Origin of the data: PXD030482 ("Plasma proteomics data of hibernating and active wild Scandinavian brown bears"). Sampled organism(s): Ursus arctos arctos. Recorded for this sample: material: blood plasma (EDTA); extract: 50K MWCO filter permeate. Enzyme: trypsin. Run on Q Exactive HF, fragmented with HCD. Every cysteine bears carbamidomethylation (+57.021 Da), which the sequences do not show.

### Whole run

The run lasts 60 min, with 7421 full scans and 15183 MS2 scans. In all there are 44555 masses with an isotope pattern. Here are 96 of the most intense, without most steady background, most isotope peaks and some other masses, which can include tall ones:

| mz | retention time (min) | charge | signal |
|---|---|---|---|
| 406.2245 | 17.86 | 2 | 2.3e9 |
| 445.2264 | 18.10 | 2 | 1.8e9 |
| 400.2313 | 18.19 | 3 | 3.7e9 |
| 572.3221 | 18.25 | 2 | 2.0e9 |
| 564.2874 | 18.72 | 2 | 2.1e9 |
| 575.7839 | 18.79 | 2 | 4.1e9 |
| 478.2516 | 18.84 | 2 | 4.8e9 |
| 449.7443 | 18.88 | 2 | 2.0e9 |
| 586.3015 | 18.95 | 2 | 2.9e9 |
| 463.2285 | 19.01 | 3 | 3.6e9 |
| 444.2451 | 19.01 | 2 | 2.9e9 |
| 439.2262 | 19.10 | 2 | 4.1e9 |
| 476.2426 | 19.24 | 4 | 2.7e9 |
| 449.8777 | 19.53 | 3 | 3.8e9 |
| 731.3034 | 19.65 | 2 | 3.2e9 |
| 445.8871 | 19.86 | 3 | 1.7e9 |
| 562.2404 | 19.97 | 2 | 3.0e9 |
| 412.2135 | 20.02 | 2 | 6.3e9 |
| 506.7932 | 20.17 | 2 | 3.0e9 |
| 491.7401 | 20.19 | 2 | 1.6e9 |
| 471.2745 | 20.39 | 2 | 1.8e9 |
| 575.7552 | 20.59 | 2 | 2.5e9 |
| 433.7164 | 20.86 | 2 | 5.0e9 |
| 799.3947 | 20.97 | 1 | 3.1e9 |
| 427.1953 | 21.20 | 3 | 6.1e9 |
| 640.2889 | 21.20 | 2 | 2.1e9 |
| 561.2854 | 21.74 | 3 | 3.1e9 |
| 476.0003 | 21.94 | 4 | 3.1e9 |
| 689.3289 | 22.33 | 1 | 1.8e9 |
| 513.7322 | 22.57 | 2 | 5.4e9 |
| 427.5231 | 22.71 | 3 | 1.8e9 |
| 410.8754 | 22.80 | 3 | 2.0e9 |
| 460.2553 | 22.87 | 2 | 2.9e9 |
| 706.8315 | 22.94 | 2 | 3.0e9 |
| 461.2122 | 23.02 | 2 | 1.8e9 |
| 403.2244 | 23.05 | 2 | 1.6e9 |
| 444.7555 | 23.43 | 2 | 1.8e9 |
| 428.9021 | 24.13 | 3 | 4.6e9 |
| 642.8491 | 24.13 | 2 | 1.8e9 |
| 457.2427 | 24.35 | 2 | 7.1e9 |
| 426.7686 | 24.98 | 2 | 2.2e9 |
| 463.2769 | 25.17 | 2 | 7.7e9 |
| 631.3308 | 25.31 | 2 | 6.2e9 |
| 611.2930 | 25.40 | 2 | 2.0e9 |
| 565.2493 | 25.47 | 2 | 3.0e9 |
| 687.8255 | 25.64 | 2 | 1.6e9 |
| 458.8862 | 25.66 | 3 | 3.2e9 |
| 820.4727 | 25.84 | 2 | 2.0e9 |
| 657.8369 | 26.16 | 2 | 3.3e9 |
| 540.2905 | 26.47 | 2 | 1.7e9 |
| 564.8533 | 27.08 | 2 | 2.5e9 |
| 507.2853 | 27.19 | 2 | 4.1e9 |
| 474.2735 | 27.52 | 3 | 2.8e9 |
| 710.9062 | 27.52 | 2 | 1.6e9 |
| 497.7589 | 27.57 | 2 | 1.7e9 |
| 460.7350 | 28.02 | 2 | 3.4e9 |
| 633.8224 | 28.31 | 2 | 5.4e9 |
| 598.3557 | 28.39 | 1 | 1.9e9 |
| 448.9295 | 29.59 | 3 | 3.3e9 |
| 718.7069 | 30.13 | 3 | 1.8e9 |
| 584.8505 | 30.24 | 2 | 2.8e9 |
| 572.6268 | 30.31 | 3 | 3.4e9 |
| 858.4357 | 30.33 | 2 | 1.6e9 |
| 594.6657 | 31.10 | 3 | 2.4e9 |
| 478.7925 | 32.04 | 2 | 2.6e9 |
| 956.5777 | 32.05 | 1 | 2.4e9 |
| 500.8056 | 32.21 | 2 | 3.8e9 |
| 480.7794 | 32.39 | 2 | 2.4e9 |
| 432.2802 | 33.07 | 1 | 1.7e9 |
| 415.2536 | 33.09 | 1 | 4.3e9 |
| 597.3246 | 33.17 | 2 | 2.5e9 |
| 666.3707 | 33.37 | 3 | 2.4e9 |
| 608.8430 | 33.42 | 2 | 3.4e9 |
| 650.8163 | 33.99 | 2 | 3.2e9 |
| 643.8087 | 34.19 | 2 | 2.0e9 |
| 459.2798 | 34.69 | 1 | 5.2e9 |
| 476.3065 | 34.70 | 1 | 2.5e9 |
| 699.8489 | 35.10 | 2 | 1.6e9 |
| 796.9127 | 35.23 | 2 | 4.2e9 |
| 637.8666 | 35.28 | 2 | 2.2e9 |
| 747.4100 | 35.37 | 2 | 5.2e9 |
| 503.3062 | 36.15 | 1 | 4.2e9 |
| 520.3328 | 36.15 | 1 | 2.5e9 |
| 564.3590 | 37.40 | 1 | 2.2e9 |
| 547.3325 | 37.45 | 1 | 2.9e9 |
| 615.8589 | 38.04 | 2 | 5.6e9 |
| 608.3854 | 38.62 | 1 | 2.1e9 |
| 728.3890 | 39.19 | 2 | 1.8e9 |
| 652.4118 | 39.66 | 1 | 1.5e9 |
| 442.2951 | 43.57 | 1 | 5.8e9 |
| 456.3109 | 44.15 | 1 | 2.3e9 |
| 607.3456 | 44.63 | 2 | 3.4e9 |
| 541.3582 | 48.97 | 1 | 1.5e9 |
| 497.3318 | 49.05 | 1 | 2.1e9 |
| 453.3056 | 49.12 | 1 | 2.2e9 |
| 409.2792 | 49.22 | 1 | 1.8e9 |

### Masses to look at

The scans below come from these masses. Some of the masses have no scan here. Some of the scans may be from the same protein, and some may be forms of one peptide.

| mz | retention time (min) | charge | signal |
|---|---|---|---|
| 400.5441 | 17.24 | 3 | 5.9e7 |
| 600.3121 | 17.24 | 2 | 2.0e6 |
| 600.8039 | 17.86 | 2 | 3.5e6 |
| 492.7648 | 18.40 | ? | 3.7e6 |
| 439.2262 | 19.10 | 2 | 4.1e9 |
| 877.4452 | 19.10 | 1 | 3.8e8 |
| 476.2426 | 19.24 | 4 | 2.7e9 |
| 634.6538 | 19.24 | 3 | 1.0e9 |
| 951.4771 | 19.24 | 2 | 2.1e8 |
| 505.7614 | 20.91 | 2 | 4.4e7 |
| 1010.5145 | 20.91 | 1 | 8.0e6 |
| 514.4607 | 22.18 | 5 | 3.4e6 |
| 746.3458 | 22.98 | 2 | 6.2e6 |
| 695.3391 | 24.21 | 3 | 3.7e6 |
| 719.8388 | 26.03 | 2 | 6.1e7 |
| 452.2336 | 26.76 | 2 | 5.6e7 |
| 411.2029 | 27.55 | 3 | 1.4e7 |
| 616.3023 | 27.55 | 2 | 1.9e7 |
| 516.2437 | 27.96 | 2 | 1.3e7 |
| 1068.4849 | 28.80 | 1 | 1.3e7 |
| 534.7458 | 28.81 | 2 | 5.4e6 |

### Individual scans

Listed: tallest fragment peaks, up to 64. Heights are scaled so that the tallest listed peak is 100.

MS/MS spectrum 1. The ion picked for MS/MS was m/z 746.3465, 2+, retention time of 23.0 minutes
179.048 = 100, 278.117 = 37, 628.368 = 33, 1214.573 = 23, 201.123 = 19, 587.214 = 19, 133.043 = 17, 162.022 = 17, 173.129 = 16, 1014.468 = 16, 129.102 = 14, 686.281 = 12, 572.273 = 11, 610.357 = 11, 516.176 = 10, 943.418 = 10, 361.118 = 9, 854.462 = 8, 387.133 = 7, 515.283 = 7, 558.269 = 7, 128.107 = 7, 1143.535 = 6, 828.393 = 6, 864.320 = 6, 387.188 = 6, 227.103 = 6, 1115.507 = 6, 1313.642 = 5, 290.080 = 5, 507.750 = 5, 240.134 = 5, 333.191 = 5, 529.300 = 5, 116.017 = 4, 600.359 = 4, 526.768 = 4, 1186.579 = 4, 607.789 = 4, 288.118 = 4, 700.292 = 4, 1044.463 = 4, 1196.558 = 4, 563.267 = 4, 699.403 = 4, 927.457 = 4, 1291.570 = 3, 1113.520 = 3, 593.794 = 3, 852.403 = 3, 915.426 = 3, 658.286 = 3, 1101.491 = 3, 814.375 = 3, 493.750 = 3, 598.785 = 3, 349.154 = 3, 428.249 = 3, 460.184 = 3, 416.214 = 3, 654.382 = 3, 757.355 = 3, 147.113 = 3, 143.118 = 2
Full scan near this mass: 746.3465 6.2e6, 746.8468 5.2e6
Leading candidate: VTGEKLPECEAVC
Assignment confidence: high, 99%
Close rivals: none
Peak assignments: imm C(cam) (133.043), a2+ (173.129), y1+ (179.048), b2+ (201.123), internal-PE (227.103), b3-H2O+ (240.134), y2+ (278.117), internal-TGE (288.118), internal-EC (290.080), y3+ (349.154), internal-CEA (361.118), internal-PEC (387.133), b4+ (387.188), internal-TGEK (416.214), internal-GEKL (428.249), y4-H2O+ (460.184), b9++ (507.750), b5+ (515.283), internal-PECE (516.176), b10-H2O++ (563.267), b10++ (572.273), internal-PECEA (587.214), b11-H2O++ (598.785), b11++ (607.789), b6-H2O+ (610.357), b6+ (628.368), internal-PECEAV (686.281), b8+ (854.462), y7+ (864.320), b10+ (1143.535), a11+ (1186.579), b11-H2O+ (1196.558), b11+ (1214.573), y11+ (1291.570), b12+ (1313.642)

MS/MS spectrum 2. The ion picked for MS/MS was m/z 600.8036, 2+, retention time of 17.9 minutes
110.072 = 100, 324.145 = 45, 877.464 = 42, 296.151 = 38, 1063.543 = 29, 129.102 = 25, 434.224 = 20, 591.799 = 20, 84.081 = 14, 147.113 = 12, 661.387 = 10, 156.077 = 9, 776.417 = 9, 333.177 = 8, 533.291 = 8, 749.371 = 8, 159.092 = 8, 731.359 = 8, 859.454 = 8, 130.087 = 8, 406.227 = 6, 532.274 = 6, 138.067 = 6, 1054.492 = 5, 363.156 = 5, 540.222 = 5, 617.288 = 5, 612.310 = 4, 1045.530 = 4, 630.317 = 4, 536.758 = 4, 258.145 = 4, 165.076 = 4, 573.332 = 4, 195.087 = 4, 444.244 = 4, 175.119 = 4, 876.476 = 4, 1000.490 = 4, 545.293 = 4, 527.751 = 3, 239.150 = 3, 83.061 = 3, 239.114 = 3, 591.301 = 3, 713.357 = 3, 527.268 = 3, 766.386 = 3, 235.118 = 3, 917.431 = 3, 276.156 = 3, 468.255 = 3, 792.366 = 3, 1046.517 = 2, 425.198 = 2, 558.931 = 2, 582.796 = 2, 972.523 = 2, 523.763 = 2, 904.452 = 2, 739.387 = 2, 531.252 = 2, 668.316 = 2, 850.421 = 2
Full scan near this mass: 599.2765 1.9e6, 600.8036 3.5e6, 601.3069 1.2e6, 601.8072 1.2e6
Leading candidate: HWTN(deam)KVTGEK
Assignment confidence: high, 99%
Close rivals: none
Peak assignments: imm K-NH3 (84.081), imm H (110.072), y1-H2O+ (129.102), y1-NH3+ (130.087), y1+ (147.113), imm W (159.092), y2-H2O+ (258.145), y2+ (276.156), a2+ (296.151), b2+ (324.145), y3+ (333.177), b3+ (425.198), y4+ (434.224), internal-TN(deam)KV (444.244), y9-NH3++ (523.763), b9++ (527.751), y9++ (532.274), y5+ (533.291), b4+ (540.222), parent-H2O++ (591.799), y6+ (661.387), b5+ (668.316), b6-H2O+ (749.371), y7+ (776.417), b7-H2O+ (850.421), y8-H2O+ (859.454), y8+ (877.464), y9-H2O+ (1045.530), y9-NH3+ (1046.517), b9+ (1054.492), y9+ (1063.543)

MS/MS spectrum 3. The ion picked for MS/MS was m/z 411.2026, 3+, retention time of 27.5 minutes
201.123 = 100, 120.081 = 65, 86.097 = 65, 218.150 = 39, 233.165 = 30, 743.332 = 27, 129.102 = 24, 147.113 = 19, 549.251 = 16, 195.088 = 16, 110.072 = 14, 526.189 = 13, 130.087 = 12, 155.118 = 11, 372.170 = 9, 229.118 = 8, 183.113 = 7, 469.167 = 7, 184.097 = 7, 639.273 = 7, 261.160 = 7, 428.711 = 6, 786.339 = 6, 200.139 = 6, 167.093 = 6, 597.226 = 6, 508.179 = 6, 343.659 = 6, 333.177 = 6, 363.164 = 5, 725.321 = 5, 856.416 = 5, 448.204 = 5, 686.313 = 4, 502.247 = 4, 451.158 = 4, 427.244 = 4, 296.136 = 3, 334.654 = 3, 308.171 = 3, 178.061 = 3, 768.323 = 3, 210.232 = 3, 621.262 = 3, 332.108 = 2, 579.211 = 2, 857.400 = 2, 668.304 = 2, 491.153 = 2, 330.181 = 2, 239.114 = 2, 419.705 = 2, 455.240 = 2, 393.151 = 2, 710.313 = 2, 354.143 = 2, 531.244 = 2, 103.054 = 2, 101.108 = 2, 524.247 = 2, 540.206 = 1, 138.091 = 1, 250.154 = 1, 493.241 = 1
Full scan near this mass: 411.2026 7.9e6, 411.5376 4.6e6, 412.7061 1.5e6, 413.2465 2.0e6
Leading candidate: N(deam)LFLGHTDDAK
Assignment confidence: high, 98%
Close rivals: none
Peak assignments: imm L/I (86.097), imm K (101.108), imm H (110.072), imm F (120.081), y1-H2O+ (129.102), y1-NH3+ (130.087), y1+ (147.113), y3++ (167.093), internal-GH (195.088), y2-H2O+ (200.139), a2+ (201.123), y2+ (218.150), b2+ (229.118), internal-LF-CO (233.165), internal-HT (239.114), internal-LF (261.160), internal-GHT (296.136), internal-LGH (308.171), internal-TDD (332.108), y3+ (333.177), y6-H2O++ (334.654), y6++ (343.659), internal-HTD (354.143), y7-H2O++ (363.164), y7++ (372.170), y8-H2O++ (419.705), y8++ (428.711), y4+ (448.204), internal-FLGH (455.240), internal-HTDD (469.167), y9-H2O++ (493.241), y9++ (502.247), y5-H2O+ (531.244), y5+ (549.251), y6-H2O+ (668.304), y6+ (686.313), y7-H2O+ (725.321), y7+ (743.332), y8+ (856.416)

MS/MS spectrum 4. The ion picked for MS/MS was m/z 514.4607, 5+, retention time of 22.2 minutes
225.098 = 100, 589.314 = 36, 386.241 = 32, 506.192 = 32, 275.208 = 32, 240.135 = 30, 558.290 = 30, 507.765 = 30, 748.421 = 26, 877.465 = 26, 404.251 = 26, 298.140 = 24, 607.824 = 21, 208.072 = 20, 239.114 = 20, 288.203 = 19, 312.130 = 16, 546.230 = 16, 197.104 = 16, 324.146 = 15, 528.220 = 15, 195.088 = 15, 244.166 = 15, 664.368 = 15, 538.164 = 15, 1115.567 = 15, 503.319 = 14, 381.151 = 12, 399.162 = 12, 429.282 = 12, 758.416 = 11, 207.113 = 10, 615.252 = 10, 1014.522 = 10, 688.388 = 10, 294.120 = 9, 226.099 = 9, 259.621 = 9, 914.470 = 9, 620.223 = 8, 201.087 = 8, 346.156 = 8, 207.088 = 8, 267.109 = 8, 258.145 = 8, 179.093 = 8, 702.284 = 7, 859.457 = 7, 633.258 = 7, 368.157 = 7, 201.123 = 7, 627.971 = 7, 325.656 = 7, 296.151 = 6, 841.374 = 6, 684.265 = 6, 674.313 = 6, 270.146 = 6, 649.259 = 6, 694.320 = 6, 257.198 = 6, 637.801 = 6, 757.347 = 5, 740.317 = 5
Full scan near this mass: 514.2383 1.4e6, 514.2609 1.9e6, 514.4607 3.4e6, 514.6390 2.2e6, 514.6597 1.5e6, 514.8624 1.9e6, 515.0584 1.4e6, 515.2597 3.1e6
Leading candidate: HWTNKVTGEKLPECEAVCGKPK
Assignment confidence: fairly high, 90%
Close rivals: none
Peak assignments: y2+ (244.166), a2+ (296.151), b2+ (324.146), b5-NH3++ (325.656), y4+ (429.282), y5+ (589.314), y11++ (637.801), y6+ (688.388)

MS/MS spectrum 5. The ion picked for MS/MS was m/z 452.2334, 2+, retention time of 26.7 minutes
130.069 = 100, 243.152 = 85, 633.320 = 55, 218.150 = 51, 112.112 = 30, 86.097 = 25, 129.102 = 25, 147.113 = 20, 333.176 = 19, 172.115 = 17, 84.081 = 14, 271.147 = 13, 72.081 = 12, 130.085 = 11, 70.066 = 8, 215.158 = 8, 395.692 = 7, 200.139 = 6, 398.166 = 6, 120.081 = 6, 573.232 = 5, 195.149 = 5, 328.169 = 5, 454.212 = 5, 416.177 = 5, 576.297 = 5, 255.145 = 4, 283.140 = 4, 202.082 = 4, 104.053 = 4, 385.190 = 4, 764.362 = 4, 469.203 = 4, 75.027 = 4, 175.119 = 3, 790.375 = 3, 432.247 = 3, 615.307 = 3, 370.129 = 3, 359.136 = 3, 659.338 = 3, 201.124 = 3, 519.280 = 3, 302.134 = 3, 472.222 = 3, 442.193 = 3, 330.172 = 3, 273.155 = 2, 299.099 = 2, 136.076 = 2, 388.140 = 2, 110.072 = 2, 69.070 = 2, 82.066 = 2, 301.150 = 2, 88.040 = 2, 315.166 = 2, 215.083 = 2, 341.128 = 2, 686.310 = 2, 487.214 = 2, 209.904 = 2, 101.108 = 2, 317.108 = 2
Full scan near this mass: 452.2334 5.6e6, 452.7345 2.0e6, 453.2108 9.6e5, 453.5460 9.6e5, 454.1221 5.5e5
Leading candidate: (+26)-IMGGSVDAK
Assignment confidence: medium, 80%
Close rivals: none
Peak assignments: imm V (72.081), imm K-NH3 (84.081), imm L/I (86.097), imm D (88.040), imm K (101.108), imm M (104.053), a1+ (112.112), y1-H2O+ (129.102), y1-NH3+ (130.085), y1+ (147.113), y2-H2O+ (200.139), y2-NH3+ (201.124), internal-GGS (202.082), y2+ (218.150), a2+ (243.152), b2+ (271.147), internal-GGSV (301.150), internal-SVD (302.134), y3-H2O+ (315.166), b3+ (328.169), y3+ (333.176), b4+ (385.190), y4+ (432.247), b5-H2O+ (454.212), b5+ (472.222), y5+ (519.280), y6+ (576.297), y7-H2O+ (615.307), y7+ (633.320), y8+ (764.362)

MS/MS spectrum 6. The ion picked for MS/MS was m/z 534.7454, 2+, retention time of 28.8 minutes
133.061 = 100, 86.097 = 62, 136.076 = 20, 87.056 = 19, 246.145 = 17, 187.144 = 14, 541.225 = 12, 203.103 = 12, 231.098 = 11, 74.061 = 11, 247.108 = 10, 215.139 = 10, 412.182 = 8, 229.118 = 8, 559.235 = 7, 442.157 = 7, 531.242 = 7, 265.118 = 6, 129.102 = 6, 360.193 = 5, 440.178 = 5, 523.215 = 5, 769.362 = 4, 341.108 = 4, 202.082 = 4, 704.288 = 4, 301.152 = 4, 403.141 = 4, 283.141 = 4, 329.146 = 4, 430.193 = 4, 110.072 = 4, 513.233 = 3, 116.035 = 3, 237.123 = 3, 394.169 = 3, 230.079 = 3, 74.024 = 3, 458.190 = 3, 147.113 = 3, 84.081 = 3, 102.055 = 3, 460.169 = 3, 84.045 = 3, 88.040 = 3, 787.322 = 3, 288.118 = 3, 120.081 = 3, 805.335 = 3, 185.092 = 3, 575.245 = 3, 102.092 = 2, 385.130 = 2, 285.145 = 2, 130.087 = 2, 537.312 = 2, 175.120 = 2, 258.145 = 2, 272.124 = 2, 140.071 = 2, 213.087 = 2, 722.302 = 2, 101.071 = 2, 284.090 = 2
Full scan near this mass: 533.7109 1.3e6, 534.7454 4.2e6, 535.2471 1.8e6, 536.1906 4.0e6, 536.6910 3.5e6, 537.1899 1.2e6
Leading candidate: TEGDGVYTLN
Assignment confidence: high, 99%
Close rivals: none
Peak assignments: a1+ (74.061), imm E-H2O (84.045), imm L/I (86.097), imm N (87.056), imm D (88.040), imm E (102.055), y1-NH3+ (116.035), y1+ (133.061), imm Y (136.076), internal-TL-CO (187.144), a2+ (203.103), b2-H2O+ (213.087), internal-TL (215.139), y2-NH3+ (229.118), internal-GDG (230.079), b2+ (231.098), internal-YT-CO (237.123), y2+ (246.145), internal-YT-H2O (247.108), internal-YT (265.118), internal-DGV (272.124), b3+ (288.118), internal-GDGV (329.146), b4-H2O+ (385.130), b4+ (403.141), b5-H2O+ (442.157), b5+ (460.169), a6+ (531.242), b6-H2O+ (541.225), b6+ (559.235), b7-H2O+ (704.288), b7+ (722.302), b8-H2O+ (805.335)

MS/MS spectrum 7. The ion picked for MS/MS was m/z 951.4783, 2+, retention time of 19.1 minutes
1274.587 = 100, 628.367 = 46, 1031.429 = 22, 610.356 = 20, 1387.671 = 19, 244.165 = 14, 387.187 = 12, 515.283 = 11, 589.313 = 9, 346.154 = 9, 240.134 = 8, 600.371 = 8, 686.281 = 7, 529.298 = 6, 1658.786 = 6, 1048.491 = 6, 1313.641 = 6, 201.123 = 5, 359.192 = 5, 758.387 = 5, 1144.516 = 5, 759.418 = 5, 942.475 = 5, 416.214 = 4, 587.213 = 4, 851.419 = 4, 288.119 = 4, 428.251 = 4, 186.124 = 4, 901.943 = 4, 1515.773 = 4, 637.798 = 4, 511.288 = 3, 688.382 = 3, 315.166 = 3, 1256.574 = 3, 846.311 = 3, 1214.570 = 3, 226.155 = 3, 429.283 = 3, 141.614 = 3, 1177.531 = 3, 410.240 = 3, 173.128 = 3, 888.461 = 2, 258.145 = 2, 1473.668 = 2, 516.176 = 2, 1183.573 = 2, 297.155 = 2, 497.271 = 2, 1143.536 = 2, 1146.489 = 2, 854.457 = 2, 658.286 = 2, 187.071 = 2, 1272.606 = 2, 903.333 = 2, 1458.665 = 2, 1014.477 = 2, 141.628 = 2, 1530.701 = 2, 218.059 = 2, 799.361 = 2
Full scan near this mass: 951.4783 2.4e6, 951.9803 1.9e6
Compared with scan 1, this peptide measures about 410.26 Da heavier. Shared peaks include that scan's b2+, b4+, b5+, b6+, b8+, b10+, b11+ and b12+. Shifted by that mass: scan 1's y1+ to 589.313 (y5+ here), y2+ to 688.382 (y6+ here), y3+ to 759.418 (y7+ here), y7+ to 1274.587 (y11+ here).
Leading candidate: VTGEKLPECEAVCGKPK
Assignment confidence: high, 99%
Close rivals: none
Peak assignments: a2+ (173.128), internal-GK (186.124), internal-GE (187.071), b2+ (201.123), internal-CG (218.059), y2-H2O+ (226.155), b3-H2O+ (240.134), y2+ (244.165), b3+ (258.145), internal-TGE (288.119), internal-GEK-H2O (297.155), internal-GEK (315.166), internal-CGK (346.154), a4+ (359.192), b4+ (387.187), internal-TGEK (416.214), internal-GEKL (428.251), y4+ (429.283), b5-H2O+ (497.271), b5+ (515.283), internal-PECE (516.176), internal-PECEA (587.213), y5+ (589.313), a6+ (600.371), b6-H2O+ (610.356), b6+ (628.367), y11++ (637.798), internal-PECEAV (686.281), y6+ (688.382), y13++ (758.387), y7+ (759.418), y15++ (851.419), b8+ (854.457), y8+ (888.461), y16++ (901.943), parent-H2O++ (942.475), y9+ (1048.491), b10+ (1143.536), y10+ (1177.531), b11+ (1214.570), y11-H2O+ (1256.574), y11+ (1274.587), b12+ (1313.641), y12+ (1387.671), b13+ (1473.668), y13+ (1515.773), b14+ (1530.701), b15+ (1658.786)

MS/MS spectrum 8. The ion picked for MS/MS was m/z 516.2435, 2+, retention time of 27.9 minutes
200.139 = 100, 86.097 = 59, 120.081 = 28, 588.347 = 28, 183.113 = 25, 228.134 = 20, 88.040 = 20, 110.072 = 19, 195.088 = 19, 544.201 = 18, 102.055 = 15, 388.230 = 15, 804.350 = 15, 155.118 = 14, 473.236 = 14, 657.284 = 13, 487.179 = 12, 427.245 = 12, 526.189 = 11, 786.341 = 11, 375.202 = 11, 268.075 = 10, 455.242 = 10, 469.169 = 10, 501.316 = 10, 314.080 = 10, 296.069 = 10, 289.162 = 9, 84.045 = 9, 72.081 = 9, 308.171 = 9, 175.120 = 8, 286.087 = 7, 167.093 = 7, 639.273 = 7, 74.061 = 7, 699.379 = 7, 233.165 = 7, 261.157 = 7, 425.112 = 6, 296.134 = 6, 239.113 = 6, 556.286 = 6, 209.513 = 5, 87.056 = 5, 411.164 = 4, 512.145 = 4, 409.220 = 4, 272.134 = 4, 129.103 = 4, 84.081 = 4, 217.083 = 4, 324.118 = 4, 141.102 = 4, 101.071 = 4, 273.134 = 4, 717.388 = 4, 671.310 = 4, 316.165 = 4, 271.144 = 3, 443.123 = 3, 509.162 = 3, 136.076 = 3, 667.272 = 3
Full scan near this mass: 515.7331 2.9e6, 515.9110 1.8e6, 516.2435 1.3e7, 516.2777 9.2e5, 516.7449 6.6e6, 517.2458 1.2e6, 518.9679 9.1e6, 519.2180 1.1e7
Leading candidate: NLFLGHTDD
Assignment confidence: high, 98%
Close rivals: none
Peak assignments: imm T (74.061), imm L/I (86.097), a1+ (87.056), imm D (88.040), imm H (110.072), imm F (120.081), internal-GH-CO (167.093), internal-GH (195.088), a2+ (200.139), internal-TD (217.083), b2+ (228.134), internal-HT (239.113), internal-GHT (296.134), internal-LGH (308.171), b3+ (375.202), internal-LGHT (409.220), internal-GHTD (411.164), internal-FLGH (455.242), y4-H2O+ (469.169), y4+ (487.179), y5-H2O+ (526.189), y5+ (544.201), y6-H2O+ (639.273), y6+ (657.284), y7-H2O+ (786.341), y7+ (804.350)

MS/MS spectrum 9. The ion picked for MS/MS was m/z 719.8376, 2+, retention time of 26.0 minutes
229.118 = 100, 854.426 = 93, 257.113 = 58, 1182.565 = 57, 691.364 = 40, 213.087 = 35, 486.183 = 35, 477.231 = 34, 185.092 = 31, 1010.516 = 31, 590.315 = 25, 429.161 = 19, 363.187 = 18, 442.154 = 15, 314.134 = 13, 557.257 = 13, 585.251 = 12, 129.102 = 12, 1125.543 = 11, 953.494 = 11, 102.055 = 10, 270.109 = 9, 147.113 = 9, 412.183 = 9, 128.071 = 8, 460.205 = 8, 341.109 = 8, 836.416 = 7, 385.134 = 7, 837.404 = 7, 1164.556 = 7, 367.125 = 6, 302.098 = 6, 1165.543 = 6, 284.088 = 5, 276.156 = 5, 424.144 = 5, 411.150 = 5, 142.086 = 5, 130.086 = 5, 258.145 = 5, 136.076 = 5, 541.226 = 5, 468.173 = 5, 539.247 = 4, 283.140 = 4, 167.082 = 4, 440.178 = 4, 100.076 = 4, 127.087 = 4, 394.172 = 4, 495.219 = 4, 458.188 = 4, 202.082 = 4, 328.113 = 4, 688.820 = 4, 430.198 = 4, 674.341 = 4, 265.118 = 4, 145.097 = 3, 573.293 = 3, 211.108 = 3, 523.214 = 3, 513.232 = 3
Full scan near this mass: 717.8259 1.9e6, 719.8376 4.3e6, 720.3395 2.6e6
Leading candidate: (+26)-TEGDGVYTLNSEK
Assignment confidence: medium, 70%
Close rivals: none
Peak assignments: a1+ (100.076), imm E (102.055), b1+ (128.071), y1-H2O+ (129.102), y1-NH3+ (130.086), imm Y (136.076), y1+ (147.113), internal-NS (202.082), a2+ (229.118), b2+ (257.113), y2-H2O+ (258.145), internal-YT (265.118), y2+ (276.156), internal-EGD-H2O (284.088), internal-EGD (302.098), b3+ (314.134), y3+ (363.187), b4-H2O+ (411.150), b4+ (429.161), a5+ (458.188), y4-NH3+ (460.205), b5-H2O+ (468.173), y4+ (477.231), b5+ (486.183), a6+ (557.257), y5-NH3+ (573.293), b6+ (585.251), y5+ (590.315), y6-NH3+ (674.341), y6+ (691.364), y7-H2O+ (836.416), y7-NH3+ (837.404), y7+ (854.426), y8+ (953.494), y9+ (1010.516), y10+ (1125.543), y11-H2O+ (1164.556), y11-NH3+ (1165.543), y11+ (1182.565)

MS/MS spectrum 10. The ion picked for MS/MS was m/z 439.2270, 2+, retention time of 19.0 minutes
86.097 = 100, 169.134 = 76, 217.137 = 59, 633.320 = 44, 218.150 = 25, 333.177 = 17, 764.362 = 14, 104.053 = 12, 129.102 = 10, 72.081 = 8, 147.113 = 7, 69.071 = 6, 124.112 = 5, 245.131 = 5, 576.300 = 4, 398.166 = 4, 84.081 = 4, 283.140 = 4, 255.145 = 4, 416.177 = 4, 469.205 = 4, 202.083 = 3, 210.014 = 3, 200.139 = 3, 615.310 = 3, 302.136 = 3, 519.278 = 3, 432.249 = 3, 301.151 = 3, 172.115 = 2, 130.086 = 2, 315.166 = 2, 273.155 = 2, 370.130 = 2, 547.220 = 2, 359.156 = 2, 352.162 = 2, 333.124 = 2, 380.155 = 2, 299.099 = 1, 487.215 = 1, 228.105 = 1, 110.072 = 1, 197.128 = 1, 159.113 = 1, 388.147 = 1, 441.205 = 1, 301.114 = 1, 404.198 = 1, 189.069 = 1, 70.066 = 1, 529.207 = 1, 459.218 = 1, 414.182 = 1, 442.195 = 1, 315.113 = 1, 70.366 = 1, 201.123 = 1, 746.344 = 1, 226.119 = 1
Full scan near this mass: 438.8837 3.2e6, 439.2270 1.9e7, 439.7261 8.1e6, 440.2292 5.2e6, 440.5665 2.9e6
Leading candidate: IMGGSVDAK
Assignment confidence: high, 99%
Close rivals: none
Peak assignments: imm V (72.081), imm K-NH3 (84.081), imm L/I (86.097), imm M (104.053), y1-H2O+ (129.102), y1-NH3+ (130.086), y1+ (147.113), internal-MG (189.069), y2-H2O+ (200.139), y2-NH3+ (201.123), internal-GGS (202.083), a2+ (217.137), y2+ (218.150), b2+ (245.131), internal-GGSV (301.151), internal-SVD (302.136), y3-H2O+ (315.166), internal-MGGS (333.124), y3+ (333.177), internal-GSVD (359.156), y4+ (432.249), y5+ (519.278), y6+ (576.300), y7-H2O+ (615.310), y7+ (633.320), y8-H2O+ (746.344), y8+ (764.362)

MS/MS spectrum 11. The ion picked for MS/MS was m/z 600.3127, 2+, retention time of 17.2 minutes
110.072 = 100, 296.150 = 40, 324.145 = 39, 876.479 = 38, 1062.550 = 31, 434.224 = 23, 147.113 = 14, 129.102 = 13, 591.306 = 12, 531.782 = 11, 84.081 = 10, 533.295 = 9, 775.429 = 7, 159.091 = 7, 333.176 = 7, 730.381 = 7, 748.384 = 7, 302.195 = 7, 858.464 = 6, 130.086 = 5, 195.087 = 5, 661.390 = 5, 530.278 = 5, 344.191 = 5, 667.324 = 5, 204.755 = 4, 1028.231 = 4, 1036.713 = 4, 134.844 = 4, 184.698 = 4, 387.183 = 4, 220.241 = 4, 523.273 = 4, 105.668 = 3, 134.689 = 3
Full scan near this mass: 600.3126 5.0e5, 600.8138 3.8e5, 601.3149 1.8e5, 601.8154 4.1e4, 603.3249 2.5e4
Compared with scan 2, the neutral mass is about 0.98 Da lighter. The peaks in common include that scan's b2+, y1+, y3+, y4+, y5+ and y6+. Shifted by that mass, divided by the ion's charge: scan 2's b5+ to 667.324, y7+ to 775.429, y8+ to 876.479, y9+ to 1062.550, y9++ to 531.782.
Leading candidate: HWTNKVTGEK
Assignment confidence: high, 99%
Close rivals: none
Peak assignments: imm K-NH3 (84.081), imm H (110.072), y1-H2O+ (129.102), y1-NH3+ (130.086), y1+ (147.113), imm W (159.091), a2+ (296.150), b2+ (324.145), y3+ (333.176), internal-TNK (344.191), y4+ (434.224), y9-NH3++ (523.273), y9++ (531.782), y5+ (533.295), parent-H2O++ (591.306), y6+ (661.390), b5+ (667.324), b6-H2O+ (748.384), y7+ (775.429), y8-H2O+ (858.464), y8+ (876.479), y9+ (1062.550)

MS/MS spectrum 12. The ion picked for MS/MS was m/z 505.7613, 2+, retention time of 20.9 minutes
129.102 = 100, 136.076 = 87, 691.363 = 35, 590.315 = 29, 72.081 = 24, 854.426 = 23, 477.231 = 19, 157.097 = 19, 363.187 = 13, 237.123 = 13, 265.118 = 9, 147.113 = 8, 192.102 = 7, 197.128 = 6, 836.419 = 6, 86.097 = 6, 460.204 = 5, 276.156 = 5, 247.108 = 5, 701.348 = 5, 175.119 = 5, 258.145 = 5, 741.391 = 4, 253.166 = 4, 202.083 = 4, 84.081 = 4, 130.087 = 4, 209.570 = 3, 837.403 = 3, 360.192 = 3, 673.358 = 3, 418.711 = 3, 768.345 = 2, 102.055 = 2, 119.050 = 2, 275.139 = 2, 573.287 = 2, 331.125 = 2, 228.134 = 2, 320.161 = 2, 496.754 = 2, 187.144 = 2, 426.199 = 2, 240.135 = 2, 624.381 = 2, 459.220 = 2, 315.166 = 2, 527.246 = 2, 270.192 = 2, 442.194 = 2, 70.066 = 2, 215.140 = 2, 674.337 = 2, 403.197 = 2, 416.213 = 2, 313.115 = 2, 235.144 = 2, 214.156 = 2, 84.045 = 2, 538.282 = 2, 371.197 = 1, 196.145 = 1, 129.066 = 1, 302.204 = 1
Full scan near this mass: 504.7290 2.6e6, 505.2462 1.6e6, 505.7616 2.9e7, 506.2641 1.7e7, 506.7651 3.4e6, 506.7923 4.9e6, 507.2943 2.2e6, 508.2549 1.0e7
Leading candidate: GVYTLNSEK
Assignment confidence: high, 99%
Close rivals: none
Peak assignments: imm V (72.081), imm E-H2O (84.045), imm K-NH3 (84.081), imm L/I (86.097), imm E (102.055), a2+ (129.102), y1-NH3+ (130.087), imm Y (136.076), y1+ (147.113), b2+ (157.097), internal-TL-CO (187.144), internal-TL-H2O (197.128), internal-NS (202.083), internal-TL (215.140), internal-LN (228.134), internal-YT-CO (237.123), internal-YT-H2O (247.108), y2-H2O+ (258.145), internal-YT (265.118), y2+ (276.156), internal-NSE-H2O (313.115), internal-LNS (315.166), b3+ (320.161), internal-NSE (331.125), y3+ (363.187), b4-H2O+ (403.197), internal-TLNS (416.213), y7-H2O++ (418.711), y4-H2O+ (459.220), y4-NH3+ (460.204), y4+ (477.231), parent-H2O++ (496.754), y5-NH3+ (573.287), y5+ (590.315), y6-H2O+ (673.358), y6-NH3+ (674.337), y6+ (691.363), y7-H2O+ (836.419), y7-NH3+ (837.403), y7+ (854.426)

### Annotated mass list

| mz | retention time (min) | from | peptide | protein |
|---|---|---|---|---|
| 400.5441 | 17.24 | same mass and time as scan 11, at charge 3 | HWTNKVTGEK | Haptoglobin (A0A452S2W8) |
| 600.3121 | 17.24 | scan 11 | HWTNKVTGEK | Haptoglobin (A0A452S2W8) |
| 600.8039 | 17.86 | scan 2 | HWTN(deam)KVTGEK | Haptoglobin (A0A452S2W8) |
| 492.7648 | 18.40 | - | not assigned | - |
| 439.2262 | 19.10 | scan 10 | IMGGSVDAK | Haptoglobin (A0A452S2W8) |
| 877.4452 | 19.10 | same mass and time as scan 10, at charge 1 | IMGGSVDAK | Haptoglobin (A0A452S2W8) |
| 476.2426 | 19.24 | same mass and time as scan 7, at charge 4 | VTGEKLPECEAVCGKPK | Haptoglobin (A0A452S2W8) |
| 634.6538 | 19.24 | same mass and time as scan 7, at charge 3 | VTGEKLPECEAVCGKPK | Haptoglobin (A0A452S2W8) |
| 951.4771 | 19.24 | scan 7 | VTGEKLPECEAVCGKPK | Haptoglobin (A0A452S2W8) |
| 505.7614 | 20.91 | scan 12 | GVYTLNSEK | Haptoglobin (A0A452S2W8) |
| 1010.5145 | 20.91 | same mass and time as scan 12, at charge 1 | GVYTLNSEK | Haptoglobin (A0A452S2W8) |
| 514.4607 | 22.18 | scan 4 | HWTNKVTGEKLPECEAVCGKPK | Haptoglobin (A0A452S2W8) |
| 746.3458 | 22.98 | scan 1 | VTGEKLPECEAVC | Haptoglobin (A0A452S2W8) |
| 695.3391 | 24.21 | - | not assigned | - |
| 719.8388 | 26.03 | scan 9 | (+26)-TEGDGVYTLNSEK (uncertain) | Haptoglobin (A0A452S2W8), if the peptide is right |
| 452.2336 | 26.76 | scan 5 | (+26)-IMGGSVDAK (uncertain) | Haptoglobin (A0A452S2W8), if the peptide is right |
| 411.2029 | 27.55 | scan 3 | N(deam)LFLGHTDDAK | Haptoglobin (A0A452S2W8) |
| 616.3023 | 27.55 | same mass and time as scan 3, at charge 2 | N(deam)LFLGHTDDAK | Haptoglobin (A0A452S2W8) |
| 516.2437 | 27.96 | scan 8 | NLFLGHTDD | Haptoglobin (A0A452S2W8) |
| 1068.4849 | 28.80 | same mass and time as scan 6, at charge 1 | TEGDGVYTLN | Haptoglobin (A0A452S2W8) |
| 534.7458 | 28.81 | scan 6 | TEGDGVYTLN | Haptoglobin (A0A452S2W8) |

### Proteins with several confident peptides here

- Scans 1, 2, 3, 4, 6, 7, 8, 10, 11 and 12: 9 peptides of Haptoglobin (A0A452S2W8, Ursus americanus). These scans cover residues 59-93, 102-110 and 143-153 of its 346 residues. Scans 5 and 9 may belong here too.